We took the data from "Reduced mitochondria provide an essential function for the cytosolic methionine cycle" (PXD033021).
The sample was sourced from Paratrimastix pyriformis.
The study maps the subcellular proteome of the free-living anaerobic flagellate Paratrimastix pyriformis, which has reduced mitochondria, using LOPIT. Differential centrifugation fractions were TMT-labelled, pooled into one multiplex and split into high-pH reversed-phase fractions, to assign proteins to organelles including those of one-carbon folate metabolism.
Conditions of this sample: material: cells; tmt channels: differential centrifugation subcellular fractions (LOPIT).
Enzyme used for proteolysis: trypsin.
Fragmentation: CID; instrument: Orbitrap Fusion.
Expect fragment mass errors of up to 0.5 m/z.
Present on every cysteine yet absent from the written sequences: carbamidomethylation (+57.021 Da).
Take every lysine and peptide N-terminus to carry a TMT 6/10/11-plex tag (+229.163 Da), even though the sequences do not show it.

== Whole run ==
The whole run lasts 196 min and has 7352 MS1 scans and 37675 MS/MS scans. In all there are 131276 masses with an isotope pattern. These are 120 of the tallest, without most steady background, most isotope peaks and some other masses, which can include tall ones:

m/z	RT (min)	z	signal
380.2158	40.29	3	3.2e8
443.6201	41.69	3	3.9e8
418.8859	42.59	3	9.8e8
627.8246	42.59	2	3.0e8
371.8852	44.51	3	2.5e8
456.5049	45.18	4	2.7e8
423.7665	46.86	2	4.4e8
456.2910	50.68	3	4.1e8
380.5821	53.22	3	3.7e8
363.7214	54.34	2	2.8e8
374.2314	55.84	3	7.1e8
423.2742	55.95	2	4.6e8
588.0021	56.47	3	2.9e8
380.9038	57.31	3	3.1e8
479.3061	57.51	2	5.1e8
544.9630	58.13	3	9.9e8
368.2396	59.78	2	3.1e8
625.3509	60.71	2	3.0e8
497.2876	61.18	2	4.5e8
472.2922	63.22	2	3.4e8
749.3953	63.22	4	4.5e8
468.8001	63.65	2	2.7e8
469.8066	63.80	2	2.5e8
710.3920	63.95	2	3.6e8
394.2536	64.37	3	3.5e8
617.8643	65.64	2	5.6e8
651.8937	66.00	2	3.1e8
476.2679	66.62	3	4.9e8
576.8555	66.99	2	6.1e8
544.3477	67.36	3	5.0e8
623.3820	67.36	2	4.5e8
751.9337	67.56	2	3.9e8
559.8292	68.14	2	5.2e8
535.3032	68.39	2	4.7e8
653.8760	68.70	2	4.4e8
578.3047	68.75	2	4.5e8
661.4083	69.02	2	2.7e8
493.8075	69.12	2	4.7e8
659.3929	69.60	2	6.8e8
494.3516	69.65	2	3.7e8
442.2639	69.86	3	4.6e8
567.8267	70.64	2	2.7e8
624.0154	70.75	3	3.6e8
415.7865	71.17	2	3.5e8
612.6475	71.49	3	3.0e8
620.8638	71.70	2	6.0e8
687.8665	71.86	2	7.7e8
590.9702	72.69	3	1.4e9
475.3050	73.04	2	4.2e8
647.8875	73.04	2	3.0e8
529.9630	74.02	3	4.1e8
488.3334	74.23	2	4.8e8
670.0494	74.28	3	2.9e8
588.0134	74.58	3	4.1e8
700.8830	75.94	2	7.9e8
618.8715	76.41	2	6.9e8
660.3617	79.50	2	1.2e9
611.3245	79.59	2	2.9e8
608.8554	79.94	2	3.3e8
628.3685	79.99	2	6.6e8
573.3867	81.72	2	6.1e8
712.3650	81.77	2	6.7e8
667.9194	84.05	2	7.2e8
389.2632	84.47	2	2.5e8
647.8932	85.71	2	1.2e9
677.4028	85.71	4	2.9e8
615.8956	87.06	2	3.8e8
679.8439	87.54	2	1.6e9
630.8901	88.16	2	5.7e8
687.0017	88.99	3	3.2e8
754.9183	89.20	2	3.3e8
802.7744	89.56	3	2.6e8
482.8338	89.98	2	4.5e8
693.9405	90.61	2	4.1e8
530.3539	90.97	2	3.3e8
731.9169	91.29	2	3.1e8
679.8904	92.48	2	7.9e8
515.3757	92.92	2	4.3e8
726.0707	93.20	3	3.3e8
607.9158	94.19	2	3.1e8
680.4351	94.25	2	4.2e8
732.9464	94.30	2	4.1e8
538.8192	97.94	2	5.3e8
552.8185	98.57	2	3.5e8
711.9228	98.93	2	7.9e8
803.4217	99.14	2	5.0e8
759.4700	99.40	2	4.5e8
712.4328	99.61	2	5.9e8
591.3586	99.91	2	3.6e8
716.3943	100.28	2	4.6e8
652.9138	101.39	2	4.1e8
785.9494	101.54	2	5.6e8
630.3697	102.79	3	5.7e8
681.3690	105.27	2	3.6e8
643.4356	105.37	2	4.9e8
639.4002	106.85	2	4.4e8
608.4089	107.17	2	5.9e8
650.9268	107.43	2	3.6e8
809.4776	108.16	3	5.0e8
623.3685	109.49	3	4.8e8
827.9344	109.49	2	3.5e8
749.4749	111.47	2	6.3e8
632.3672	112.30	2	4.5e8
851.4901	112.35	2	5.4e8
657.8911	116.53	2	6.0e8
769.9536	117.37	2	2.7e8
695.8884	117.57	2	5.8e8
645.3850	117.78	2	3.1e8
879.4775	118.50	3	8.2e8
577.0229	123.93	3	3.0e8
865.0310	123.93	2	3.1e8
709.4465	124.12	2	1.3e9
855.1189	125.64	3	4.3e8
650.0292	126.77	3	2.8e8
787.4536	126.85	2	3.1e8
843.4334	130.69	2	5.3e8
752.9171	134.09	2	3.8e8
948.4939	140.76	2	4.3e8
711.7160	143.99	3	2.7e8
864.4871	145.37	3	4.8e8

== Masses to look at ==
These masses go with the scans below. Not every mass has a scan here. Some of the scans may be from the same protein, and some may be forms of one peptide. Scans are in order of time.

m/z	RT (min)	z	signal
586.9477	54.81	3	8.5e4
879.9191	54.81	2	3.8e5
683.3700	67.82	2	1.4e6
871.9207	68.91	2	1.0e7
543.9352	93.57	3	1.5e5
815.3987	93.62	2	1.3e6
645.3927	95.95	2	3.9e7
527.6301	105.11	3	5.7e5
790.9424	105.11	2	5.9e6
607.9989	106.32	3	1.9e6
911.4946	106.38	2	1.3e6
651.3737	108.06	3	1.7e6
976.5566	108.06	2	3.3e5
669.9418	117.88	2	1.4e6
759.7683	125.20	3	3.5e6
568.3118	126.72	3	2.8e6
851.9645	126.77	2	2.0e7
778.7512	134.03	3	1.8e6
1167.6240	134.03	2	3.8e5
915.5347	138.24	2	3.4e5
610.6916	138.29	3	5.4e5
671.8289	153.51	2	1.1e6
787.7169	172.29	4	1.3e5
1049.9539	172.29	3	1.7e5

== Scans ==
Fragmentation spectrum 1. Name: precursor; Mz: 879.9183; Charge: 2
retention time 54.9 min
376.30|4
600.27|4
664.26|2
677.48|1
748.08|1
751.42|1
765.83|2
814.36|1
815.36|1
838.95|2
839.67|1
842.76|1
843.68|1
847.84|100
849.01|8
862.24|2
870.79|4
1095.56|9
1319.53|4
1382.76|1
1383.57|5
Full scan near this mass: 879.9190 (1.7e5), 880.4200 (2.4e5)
Matched peaks:
376.30 → y1
1095.56 → y7
664.26 → b4
1383.57 → b10
870.79 → p-H2O²⁺
Candidate: M[Oxidation]TADSQEEMDK [probable]

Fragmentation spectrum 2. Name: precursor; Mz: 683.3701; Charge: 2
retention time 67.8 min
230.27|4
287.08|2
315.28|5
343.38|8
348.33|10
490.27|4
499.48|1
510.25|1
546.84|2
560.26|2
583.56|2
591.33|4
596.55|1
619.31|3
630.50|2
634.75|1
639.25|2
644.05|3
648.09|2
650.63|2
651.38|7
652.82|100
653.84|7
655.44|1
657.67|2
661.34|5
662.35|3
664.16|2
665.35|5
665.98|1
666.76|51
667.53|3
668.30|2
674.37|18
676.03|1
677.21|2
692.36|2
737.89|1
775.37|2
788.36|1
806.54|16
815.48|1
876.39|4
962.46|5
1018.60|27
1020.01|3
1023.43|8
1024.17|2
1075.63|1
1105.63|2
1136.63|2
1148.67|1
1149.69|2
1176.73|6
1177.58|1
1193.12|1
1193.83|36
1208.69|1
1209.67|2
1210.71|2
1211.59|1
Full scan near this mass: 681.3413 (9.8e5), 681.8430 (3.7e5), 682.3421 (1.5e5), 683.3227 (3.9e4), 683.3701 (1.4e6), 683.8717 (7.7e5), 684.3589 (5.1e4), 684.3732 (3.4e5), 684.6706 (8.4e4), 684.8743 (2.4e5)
Matched peaks: no ion series assigned
Candidate: unassigned

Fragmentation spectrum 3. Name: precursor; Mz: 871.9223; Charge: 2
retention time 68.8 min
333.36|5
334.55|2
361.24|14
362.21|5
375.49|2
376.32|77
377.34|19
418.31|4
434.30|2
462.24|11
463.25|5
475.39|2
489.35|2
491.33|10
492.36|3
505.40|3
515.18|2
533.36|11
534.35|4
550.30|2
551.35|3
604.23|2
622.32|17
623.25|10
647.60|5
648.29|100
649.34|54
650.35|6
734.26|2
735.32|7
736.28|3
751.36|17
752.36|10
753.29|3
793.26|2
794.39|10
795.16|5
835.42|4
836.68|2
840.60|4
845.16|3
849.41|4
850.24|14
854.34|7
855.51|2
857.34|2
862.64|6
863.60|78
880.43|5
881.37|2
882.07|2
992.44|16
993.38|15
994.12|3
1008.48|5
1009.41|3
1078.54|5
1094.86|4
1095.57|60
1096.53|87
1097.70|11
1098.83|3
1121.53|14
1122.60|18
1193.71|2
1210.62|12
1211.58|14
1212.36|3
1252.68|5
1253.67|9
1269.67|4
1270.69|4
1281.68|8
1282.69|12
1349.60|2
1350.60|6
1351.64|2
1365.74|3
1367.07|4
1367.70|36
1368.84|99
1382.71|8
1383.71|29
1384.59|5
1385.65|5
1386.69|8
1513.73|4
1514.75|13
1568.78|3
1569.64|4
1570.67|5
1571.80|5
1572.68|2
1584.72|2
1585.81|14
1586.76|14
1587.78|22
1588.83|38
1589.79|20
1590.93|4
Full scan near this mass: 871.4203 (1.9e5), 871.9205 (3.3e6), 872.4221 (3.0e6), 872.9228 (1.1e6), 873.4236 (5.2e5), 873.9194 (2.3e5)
Compared with scan 1, this peptide measures about 15.99 Da lighter. The peaks in common include scan 1's y1 and y7. Shifted by that mass: that scan's b4 to 648.29, b10 to 1367.70.
Matched peaks:
376.32 → y1
491.33 → y2
622.32 → y3
751.36 → y4
880.43 → y5
1008.48 → y6
1095.57 → y7
1210.62 → y8
1281.68 → y9
1382.71 → y10
361.24 → b1
462.24 → b2
533.36 → b3
648.29 → b4
735.32 → b5
992.44 → b7
1121.53 → b8
1252.68 → b9
1367.70 → b10
1078.54 → y7-NH3
1349.60 → b10-H2O
1350.60 → b10-NH3
333.36 → a1
434.30 → a2
505.40 → a3
835.42 → a6
362.21 → b1 isotope
377.34 → y1 isotope
463.25 → b2 isotope
492.36 → y2 isotope
534.35 → b3 isotope
649.34 → b4 isotope
736.28 → b5 isotope
752.36 → y4 isotope
881.37 → y5 isotope
1009.41 → y6 isotope
1351.64 → b10-NH3 isotope
Candidate: MTADSQEEMDK [secure]

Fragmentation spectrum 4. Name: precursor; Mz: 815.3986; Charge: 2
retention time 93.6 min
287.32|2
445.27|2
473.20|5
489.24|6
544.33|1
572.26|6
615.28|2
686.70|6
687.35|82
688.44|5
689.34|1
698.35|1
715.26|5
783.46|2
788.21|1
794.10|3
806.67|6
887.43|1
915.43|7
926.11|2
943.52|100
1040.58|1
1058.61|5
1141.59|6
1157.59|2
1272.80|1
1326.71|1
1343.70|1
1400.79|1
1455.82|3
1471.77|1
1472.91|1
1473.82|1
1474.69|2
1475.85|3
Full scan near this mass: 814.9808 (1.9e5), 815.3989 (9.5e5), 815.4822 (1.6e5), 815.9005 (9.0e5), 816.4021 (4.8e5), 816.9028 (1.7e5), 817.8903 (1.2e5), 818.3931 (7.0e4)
Matched peaks:
489.24 → y4
715.26 → y6
943.52 → y8
1058.61 → y9
473.20 → b2
572.26 → b3
687.35 → b4
915.43 → b6
1141.59 → b8
1455.82 → b11
445.27 → a2
806.67 → p-H2O²⁺
688.44 → b4 isotope
Candidate: GWVDPMPEANER [secure]

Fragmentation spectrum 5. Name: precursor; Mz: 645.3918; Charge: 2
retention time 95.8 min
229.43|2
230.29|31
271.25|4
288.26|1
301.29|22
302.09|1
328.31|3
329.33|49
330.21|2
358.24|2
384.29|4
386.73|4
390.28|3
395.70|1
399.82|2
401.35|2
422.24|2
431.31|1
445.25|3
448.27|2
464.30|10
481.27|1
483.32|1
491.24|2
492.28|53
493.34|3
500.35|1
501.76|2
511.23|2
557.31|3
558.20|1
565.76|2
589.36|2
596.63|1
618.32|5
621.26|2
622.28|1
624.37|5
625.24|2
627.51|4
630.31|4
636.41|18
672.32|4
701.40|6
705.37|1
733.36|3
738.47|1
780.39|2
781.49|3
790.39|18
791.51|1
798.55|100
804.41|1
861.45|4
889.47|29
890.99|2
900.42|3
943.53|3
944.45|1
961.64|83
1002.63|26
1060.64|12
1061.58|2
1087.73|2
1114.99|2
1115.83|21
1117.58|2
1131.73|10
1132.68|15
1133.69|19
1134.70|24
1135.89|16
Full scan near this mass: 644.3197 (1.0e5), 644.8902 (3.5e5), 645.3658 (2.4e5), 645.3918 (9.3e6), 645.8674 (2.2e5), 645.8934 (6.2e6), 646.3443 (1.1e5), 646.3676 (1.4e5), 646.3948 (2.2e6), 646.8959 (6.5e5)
Matched peaks:
557.31 → y5
701.40 → y7
798.55 → y8
399.82 → y8²⁺
961.64 → y9
329.33 → b1
492.28 → b2
733.36 → b5
790.39 → b6
889.47 → b7
1002.63 → b8
1115.83 → b9
271.25 → y2-NH3
384.29 → y3-NH3
627.51 → y6-NH3
781.49 → y8-NH3
943.53 → y9-H2O
301.29 → a1
464.30 → a2
618.32 → a4
861.45 → a7
636.41 → p-H2O²⁺
493.34 → b2 isotope
558.20 → y5 isotope
791.51 → b6 isotope
944.45 → y9-H2O isotope
Candidate: VYPGSGVLLR [secure]

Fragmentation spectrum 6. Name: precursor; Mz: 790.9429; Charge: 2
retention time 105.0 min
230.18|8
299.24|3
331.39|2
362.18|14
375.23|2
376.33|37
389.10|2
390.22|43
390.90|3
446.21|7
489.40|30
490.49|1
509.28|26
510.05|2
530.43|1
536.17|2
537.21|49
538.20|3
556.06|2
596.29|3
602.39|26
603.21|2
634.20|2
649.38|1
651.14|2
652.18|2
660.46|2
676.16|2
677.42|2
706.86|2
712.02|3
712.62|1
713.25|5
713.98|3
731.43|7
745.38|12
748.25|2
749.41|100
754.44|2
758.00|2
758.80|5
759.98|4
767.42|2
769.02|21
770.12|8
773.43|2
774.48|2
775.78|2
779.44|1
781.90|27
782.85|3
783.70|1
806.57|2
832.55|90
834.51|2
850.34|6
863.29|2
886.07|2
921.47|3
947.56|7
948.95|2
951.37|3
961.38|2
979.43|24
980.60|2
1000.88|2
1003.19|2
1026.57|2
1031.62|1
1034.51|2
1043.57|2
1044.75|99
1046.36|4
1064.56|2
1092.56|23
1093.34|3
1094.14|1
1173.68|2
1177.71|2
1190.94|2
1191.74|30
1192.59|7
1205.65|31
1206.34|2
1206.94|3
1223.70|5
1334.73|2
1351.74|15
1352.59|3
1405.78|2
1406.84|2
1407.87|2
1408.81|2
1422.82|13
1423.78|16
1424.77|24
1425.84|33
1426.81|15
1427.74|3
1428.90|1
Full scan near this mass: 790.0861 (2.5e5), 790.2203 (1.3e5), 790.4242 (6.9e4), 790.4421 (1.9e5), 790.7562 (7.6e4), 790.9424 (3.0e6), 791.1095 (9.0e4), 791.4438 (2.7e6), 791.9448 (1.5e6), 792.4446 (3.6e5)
Matched peaks:
376.33 → y1
489.40 → y2
602.39 → y3
832.55 → y5
947.56 → y6
1044.75 → y7
1191.74 → y8
596.29 → y8²⁺
390.22 → b1
537.21 → b2
749.41 → b4
850.34 → b5
979.43 → b6
1092.56 → b7
1205.65 → b8
362.18 → a1
509.28 → a2
1064.56 → a7
781.90 → p-H2O²⁺
490.49 → y2 isotope
538.20 → b2 isotope
603.21 → y3 isotope
980.60 → b6 isotope
1192.59 → y8 isotope
Candidate: CFPDTEIIK [secure]

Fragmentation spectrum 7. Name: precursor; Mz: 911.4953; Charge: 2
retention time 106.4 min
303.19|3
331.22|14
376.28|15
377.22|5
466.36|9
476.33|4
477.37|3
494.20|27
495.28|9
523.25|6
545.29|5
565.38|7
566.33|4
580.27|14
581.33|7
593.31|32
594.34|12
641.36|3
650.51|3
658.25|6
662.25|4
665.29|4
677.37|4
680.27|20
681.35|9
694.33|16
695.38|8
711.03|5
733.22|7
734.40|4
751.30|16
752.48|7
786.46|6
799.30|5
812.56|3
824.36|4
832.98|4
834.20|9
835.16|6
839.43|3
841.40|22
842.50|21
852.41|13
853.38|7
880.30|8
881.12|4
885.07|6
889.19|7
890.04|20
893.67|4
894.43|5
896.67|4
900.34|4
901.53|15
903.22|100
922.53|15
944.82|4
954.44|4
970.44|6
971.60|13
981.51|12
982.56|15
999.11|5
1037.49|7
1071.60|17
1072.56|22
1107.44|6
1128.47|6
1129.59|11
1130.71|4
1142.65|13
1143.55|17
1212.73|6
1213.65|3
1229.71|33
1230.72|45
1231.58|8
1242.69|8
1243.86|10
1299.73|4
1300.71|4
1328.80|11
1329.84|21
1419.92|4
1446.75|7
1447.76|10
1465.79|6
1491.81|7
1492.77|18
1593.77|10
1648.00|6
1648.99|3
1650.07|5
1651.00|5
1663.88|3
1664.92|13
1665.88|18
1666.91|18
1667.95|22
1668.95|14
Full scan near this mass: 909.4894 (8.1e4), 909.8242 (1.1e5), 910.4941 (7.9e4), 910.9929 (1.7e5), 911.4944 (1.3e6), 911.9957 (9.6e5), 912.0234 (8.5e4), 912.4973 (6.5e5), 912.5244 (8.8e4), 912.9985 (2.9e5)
Matched peaks:
376.28 → y1
523.25 → y2
580.27 → y3
694.33 → y4
841.40 → y5
970.44 → y6
1071.60 → y7
1142.65 → y8
1229.71 → y9
1491.81 → y11
331.22 → b1
494.20 → b2
593.31 → b3
680.27 → b4
751.30 → b5
852.41 → b6
981.51 → b7
1128.47 → b8
1242.69 → b9
1446.75 → b11
677.37 → y4-NH3
476.33 → b2-H2O
662.25 → b4-H2O
303.19 → a1
466.36 → a2
565.38 → a3
903.22 → p-NH3²⁺
377.22 → y1 isotope
495.28 → b2 isotope
581.33 → y3 isotope
594.34 → b3 isotope
681.35 → b4 isotope
695.38 → y4 isotope
752.48 → b5 isotope
853.38 → b6 isotope
Candidate: TYVSATEFNGFK [secure]

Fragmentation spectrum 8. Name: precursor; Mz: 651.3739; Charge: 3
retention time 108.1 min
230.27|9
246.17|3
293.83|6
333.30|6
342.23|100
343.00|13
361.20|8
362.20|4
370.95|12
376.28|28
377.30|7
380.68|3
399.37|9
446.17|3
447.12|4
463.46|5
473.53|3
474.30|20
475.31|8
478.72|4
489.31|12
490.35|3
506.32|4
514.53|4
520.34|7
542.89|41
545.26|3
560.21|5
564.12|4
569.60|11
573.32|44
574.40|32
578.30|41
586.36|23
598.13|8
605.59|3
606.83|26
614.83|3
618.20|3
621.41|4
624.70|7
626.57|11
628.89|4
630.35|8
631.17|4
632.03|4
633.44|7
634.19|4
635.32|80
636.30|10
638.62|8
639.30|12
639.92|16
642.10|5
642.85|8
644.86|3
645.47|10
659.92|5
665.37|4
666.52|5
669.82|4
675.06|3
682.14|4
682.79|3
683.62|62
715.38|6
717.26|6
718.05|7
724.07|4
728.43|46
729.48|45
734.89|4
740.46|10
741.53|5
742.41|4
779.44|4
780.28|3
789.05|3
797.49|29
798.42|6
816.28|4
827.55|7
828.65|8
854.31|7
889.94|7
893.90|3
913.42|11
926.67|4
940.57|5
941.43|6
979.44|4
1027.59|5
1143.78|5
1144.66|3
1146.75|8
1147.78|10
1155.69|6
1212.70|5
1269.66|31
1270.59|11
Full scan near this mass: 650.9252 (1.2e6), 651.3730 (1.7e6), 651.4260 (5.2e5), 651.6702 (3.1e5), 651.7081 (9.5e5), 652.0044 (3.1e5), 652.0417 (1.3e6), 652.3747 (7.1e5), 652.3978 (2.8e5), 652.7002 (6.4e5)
Matched peaks:
376.28 → y1
586.36 → y3
342.23 → y4²⁺
740.46 → y5
370.95 → y5²⁺
797.49 → y6
399.37 → y6²⁺
463.46 → y8²⁺
520.34 → y9²⁺
913.42 → b6
1027.59 → b7
542.89 → b8²⁺
1155.69 → b9
578.30 → b9²⁺
1212.70 → b10
606.83 → b10²⁺
1269.66 → b11
635.32 → b11²⁺
626.57 → b11-H2O²⁺
489.31 → y2 or b2
683.62 → y4 or b12²⁺
645.47 → p-H2O³⁺
377.30 → y1 isotope
741.53 → y5 isotope
798.42 → y6 isotope
1270.59 → b11 isotope
Candidate: VCIDPVNGAGGPPLK [secure]

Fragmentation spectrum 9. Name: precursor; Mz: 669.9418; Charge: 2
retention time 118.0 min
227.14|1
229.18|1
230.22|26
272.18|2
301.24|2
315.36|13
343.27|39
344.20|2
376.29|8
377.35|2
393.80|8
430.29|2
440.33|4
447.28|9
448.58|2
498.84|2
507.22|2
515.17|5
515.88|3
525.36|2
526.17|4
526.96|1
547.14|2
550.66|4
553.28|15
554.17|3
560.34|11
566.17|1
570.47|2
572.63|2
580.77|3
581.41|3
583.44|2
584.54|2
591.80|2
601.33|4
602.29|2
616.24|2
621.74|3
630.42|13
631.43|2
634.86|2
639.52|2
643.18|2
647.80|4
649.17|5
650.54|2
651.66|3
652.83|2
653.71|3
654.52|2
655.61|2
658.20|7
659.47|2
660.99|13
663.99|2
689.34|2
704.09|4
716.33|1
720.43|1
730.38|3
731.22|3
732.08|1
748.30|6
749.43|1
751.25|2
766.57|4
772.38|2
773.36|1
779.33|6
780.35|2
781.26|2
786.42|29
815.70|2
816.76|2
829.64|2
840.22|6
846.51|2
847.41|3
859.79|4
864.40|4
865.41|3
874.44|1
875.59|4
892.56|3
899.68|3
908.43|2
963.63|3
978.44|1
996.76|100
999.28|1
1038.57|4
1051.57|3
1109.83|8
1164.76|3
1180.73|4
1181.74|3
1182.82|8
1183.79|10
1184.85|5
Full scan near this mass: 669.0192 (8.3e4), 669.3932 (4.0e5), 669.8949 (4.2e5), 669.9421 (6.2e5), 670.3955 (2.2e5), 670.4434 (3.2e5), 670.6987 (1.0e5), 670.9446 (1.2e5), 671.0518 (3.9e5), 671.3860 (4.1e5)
Matched peaks:
376.29 → y1
447.28 → y2
560.34 → y3
786.42 → y5
393.80 → y5²⁺
899.68 → y6
996.76 → y7
343.27 → b1
440.33 → b2
553.28 → b3
779.33 → b5
892.56 → b6
963.63 → b7
315.36 → a1
525.36 → a3
660.99 → p-H2O²⁺
377.35 → y1 isotope
554.17 → b3 isotope
780.35 → b5 isotope
Candidate: LPLPEIAK [secure]

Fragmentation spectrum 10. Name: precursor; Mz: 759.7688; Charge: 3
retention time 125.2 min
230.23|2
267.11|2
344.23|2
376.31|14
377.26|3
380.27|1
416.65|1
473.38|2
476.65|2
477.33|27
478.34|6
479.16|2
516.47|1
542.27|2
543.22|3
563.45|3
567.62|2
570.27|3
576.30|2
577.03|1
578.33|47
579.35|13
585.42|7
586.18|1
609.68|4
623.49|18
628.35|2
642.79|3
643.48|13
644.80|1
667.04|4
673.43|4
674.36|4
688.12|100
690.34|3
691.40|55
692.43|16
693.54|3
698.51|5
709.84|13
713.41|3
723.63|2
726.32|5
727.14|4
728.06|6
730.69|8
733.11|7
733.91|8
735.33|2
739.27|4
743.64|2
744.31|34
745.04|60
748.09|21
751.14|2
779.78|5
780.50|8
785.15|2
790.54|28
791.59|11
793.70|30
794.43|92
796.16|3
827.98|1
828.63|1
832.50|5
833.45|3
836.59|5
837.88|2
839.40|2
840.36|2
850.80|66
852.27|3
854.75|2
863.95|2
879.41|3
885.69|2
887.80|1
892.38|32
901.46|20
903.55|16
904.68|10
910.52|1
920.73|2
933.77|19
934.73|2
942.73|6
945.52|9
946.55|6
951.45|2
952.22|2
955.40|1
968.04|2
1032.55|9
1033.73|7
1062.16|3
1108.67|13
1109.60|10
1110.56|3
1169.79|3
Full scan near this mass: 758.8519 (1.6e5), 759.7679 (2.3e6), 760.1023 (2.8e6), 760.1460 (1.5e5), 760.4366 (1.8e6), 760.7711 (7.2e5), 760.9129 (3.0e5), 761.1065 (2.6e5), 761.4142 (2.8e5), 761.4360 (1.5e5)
Matched peaks:
376.31 → y1
477.33 → y2
578.33 → y3
691.40 → y4
790.54 → y5
903.55 → y6
1032.55 → y7
1169.79 → y8
585.42 → y8²⁺
667.04 → y9²⁺
723.63 → y10²⁺
344.23 → b1
570.27 → b3
832.50 → b5
945.52 → b6
1108.67 → b7
623.49 → b8²⁺
688.12 → b9²⁺
744.31 → b10²⁺
793.70 → b11²⁺
850.80 → b12²⁺
901.46 → b13²⁺
673.43 → y4-H2O
885.69 → y6-H2O
542.27 → a3
377.26 → y1 isotope
478.34 → y2 isotope
579.35 → y3 isotope
692.43 → y4 isotope
791.59 → y5 isotope
833.45 → b5 isotope
904.68 → y6 isotope
946.55 → b6 isotope
1033.73 → y7 isotope
1109.60 → b7 isotope
Candidate: NPEYVLYHELVLTTK [secure]

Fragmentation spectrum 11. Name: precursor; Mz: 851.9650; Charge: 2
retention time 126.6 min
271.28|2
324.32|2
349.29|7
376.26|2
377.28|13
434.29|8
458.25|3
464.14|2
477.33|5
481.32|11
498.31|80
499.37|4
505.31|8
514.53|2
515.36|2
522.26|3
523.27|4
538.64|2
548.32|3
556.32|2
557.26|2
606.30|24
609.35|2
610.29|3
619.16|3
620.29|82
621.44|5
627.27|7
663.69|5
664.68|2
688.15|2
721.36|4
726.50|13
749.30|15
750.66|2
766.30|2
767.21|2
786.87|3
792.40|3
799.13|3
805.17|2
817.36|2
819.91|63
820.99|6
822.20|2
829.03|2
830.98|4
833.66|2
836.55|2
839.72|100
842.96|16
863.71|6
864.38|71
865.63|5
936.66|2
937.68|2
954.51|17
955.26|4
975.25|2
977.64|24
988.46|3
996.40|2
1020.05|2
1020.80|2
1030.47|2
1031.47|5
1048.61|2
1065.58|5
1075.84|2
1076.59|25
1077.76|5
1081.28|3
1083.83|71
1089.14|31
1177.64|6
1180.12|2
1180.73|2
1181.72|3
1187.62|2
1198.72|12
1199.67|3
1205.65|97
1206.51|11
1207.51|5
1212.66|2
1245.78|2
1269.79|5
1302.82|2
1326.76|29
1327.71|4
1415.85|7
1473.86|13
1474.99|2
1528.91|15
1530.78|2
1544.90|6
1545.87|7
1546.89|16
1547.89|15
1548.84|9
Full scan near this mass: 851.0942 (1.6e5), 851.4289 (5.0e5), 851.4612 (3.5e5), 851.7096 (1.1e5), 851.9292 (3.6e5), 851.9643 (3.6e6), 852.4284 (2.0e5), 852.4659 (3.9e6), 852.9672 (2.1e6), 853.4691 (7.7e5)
Matched peaks:
498.31 → y4
627.27 → y5
726.50 → y6
839.72 → y7
954.51 → y8
1083.83 → y9
1198.72 → y10
1269.79 → y11
1326.76 → y12
377.28 → b1
434.29 → b2
505.31 → b3
620.29 → b4
749.30 → b5
864.38 → b6
977.64 → b7
1076.59 → b8
1205.65 → b9
1415.85 → b11
1528.91 → b12
271.28 → y2-NH3
481.32 → y4-NH3
936.66 → y8-H2O
1065.58 → y9-H2O
1180.73 → y10-H2O
1181.72 → y10-NH3
1187.62 → b9-H2O
349.29 → a1
477.33 → a3
721.36 → a5
1177.64 → a9
842.96 → p-H2O²⁺
499.37 → y4 isotope
621.44 → b4 isotope
1077.76 → b8 isotope
1199.67 → y10 isotope
1206.51 → b9 isotope
1327.71 → y12 isotope
Candidate: FGADEDIVEPILR [secure]

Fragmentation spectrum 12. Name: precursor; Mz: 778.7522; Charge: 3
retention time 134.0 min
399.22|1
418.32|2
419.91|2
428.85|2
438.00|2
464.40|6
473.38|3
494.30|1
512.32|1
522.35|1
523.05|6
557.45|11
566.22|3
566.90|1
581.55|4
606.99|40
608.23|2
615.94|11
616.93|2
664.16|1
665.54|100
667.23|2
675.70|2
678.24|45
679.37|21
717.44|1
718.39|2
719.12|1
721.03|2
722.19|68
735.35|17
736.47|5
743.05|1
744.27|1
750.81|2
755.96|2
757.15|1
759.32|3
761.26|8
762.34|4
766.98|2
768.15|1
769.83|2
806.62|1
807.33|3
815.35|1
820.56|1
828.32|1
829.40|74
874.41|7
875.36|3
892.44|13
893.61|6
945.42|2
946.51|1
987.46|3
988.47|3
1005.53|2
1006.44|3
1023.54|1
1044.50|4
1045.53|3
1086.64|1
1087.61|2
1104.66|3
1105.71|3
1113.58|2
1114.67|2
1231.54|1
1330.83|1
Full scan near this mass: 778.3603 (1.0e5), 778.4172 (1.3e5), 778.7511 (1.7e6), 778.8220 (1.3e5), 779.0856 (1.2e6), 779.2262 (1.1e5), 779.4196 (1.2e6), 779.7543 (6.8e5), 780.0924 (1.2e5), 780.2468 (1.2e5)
Matched peaks:
678.24 → y6
892.44 → y8
1005.53 → y9
1104.66 → y10
557.45 → b3
945.42 → b7
1044.50 → b8
615.94 → b10²⁺
665.54 → b11²⁺
722.19 → b12²⁺
829.40 → b14²⁺
761.26 → y7-H2O
1113.58 → b9-H2O
606.99 → b10-H2O²⁺
679.37 → y6 isotope
893.61 → y8 isotope
946.51 → b7 isotope
1114.67 → b9-H2O isotope
Candidate: TPEDTTAVSVVLLTPYGADR [secure]

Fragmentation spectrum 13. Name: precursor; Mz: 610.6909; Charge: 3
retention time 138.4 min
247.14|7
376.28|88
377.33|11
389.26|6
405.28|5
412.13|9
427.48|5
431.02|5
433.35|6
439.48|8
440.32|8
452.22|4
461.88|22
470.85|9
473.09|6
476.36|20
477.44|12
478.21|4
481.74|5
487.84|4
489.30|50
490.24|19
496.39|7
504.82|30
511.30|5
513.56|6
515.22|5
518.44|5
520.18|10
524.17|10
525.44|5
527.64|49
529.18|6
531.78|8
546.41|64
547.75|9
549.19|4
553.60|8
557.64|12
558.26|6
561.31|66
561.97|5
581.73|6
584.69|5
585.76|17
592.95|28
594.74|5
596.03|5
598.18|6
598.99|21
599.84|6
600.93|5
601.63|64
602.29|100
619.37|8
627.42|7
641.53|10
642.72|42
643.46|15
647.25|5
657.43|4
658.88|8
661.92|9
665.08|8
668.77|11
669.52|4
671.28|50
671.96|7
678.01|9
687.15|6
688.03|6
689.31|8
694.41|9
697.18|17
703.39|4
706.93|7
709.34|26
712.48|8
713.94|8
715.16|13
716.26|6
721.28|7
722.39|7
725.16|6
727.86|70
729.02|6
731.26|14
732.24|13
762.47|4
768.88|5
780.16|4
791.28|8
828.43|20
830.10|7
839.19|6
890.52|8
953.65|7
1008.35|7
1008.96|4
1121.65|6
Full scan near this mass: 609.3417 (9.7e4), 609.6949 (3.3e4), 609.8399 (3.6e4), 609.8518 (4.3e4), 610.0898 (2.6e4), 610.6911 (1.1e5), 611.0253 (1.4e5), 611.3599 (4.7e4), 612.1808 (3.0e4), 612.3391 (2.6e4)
Matched peaks:
376.28 → y1
489.30 → y2
546.41 → y3
709.34 → y4
476.36 → y6²⁺
1008.35 → b7
504.82 → b7²⁺
1121.65 → b8
561.31 → b8²⁺
642.72 → b9²⁺
671.28 → b10²⁺
727.86 → b11²⁺
377.33 → y1 isotope
490.24 → y2 isotope
Candidate: QFGAFVEIYGIK [secure]

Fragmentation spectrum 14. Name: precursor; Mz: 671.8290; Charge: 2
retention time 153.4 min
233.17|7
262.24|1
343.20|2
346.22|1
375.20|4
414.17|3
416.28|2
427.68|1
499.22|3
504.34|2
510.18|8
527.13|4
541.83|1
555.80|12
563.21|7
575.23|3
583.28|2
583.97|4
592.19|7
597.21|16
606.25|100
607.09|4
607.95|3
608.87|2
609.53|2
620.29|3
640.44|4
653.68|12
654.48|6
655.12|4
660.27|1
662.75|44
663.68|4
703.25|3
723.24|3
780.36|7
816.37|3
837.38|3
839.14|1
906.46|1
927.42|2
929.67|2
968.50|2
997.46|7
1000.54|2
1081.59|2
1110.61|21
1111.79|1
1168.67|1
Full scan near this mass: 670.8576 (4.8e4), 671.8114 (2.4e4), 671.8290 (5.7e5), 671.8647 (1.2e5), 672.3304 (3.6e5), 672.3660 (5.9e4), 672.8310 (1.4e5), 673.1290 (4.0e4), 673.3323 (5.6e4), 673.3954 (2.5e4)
Matched peaks:
233.17 → y2
346.22 → y3
620.29 → y6
927.42 → y8
723.24 → b3
837.38 → b5
997.46 → b6
1110.61 → b7
662.75 → p-H2O²⁺
1111.79 → b7 isotope
Candidate: WFCGGCLTL [secure]

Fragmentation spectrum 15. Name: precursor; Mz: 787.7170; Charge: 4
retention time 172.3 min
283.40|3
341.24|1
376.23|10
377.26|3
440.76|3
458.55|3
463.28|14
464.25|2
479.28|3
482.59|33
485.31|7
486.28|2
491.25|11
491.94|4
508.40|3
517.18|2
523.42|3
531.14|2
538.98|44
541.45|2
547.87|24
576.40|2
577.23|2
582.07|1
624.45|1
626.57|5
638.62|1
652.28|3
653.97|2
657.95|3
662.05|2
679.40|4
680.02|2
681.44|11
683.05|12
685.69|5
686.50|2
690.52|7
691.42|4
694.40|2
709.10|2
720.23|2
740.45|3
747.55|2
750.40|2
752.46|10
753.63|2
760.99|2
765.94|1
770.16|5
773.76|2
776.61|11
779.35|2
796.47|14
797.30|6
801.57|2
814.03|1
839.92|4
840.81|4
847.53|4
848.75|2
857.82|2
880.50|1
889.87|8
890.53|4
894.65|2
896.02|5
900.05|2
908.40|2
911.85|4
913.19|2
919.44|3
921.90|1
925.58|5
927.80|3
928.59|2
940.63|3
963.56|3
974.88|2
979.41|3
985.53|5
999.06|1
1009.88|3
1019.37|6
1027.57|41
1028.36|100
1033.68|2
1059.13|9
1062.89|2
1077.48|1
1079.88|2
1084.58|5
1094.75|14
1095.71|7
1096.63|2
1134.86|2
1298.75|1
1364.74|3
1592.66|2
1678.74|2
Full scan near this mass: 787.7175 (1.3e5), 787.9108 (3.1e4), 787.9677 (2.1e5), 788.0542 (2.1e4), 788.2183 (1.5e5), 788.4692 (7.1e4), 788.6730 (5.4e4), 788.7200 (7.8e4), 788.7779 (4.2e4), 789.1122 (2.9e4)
Matched peaks:
376.23 → y1
463.28 → y2
690.52 → y4
1027.57 → y16²⁺
485.31 → b3
681.44 → b5
752.46 → b6
491.25 → b8²⁺
1094.75 → b9
547.87 → b9²⁺
694.40 → b12²⁺
985.53 → b17²⁺
963.56 → b8-H2O
538.98 → b9-H2O²⁺
377.26 → y1 isotope
464.25 → y2 isotope
486.28 → b3 isotope
691.42 → y4 isotope
753.63 → b6 isotope
1095.71 → b9 isotope
Candidate: AAIPVAQTLPPVDEQLPVYLINLSK [secure]

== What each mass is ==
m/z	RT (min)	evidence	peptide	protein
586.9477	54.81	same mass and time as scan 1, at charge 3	M[Oxidation]TADSQEEMDK	ornithine decarboxylase (A0ABQ8UPN6)
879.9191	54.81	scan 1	M[Oxidation]TADSQEEMDK	ornithine decarboxylase (A0ABQ8UPN6)
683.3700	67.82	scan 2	no label	-
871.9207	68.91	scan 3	MTADSQEEMDK	ornithine decarboxylase (A0ABQ8UPN6)
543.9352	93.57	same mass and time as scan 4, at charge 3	GWVDPMPEANER	RNA helicase (A0ABQ8UV61)
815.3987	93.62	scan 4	GWVDPMPEANER	RNA helicase (A0ABQ8UV61)
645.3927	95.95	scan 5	VYPGSGVLLR	ornithine decarboxylase (A0ABQ8UPN6)
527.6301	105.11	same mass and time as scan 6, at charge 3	CFPDTEIIK	ornithine decarboxylase (A0ABQ8UPN6)
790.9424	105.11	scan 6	CFPDTEIIK	ornithine decarboxylase (A0ABQ8UPN6)
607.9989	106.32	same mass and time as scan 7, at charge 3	TYVSATEFNGFK	ornithine decarboxylase (A0ABQ8UPN6)
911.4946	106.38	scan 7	TYVSATEFNGFK	ornithine decarboxylase (A0ABQ8UPN6)
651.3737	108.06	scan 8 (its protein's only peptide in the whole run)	VCIDPVNGAGGPPLK	Phosphomannomutase (A0ABQ8UBI2) (rests on one peptide)
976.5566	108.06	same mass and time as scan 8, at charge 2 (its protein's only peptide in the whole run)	VCIDPVNGAGGPPLK	Phosphomannomutase (A0ABQ8UBI2) (rests on one peptide)
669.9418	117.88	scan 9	LPLPEIAK	Carbohydrate kinase family protein (A0ABQ8UK58)
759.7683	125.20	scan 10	NPEYVLYHELVLTTK	RNA helicase (A0ABQ8UV61)
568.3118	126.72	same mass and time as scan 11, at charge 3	FGADEDIVEPILR	ornithine decarboxylase (A0ABQ8UPN6)
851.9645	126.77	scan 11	FGADEDIVEPILR	ornithine decarboxylase (A0ABQ8UPN6)
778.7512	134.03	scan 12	TPEDTTAVSVVLLTPYGADR	Carbohydrate kinase family protein (A0ABQ8UK58)
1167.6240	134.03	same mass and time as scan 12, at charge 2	TPEDTTAVSVVLLTPYGADR	Carbohydrate kinase family protein (A0ABQ8UK58)
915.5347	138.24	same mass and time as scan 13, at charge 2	QFGAFVEIYGIK	RNA helicase (A0ABQ8UV61)
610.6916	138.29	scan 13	QFGAFVEIYGIK	RNA helicase (A0ABQ8UV61)
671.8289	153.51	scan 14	WFCGGCLTL	ornithine decarboxylase (A0ABQ8UPN6)
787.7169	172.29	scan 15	AAIPVAQTLPPVDEQLPVYLINLSK	ornithine decarboxylase (A0ABQ8UPN6)
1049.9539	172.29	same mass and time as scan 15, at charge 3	AAIPVAQTLPPVDEQLPVYLINLSK	ornithine decarboxylase (A0ABQ8UPN6)

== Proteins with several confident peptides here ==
- Scans 1, 3, 5, 6, 7, 11, 14 and 15: 7 peptides of ornithine decarboxylase (PAPYR_3716, A0ABQ8UPN6). These scans cover residues 20-44, 67-75, 128-138, 142-151, 167-179, 269-277 and 368-379 of its 400 residues.
- Scans 4, 10 and 13: 3 peptides of RNA helicase (PAPYR_216, A0ABQ8UV61). These scans cover residues 205-216, 419-430 and 1082-1096 of its 1149 residues.
- Scans 9 and 12: 2 peptides of Carbohydrate kinase family protein (PAPYR_4994, A0ABQ8UK58). These scans cover residues 108-127 and 289-296 of its 351 residues.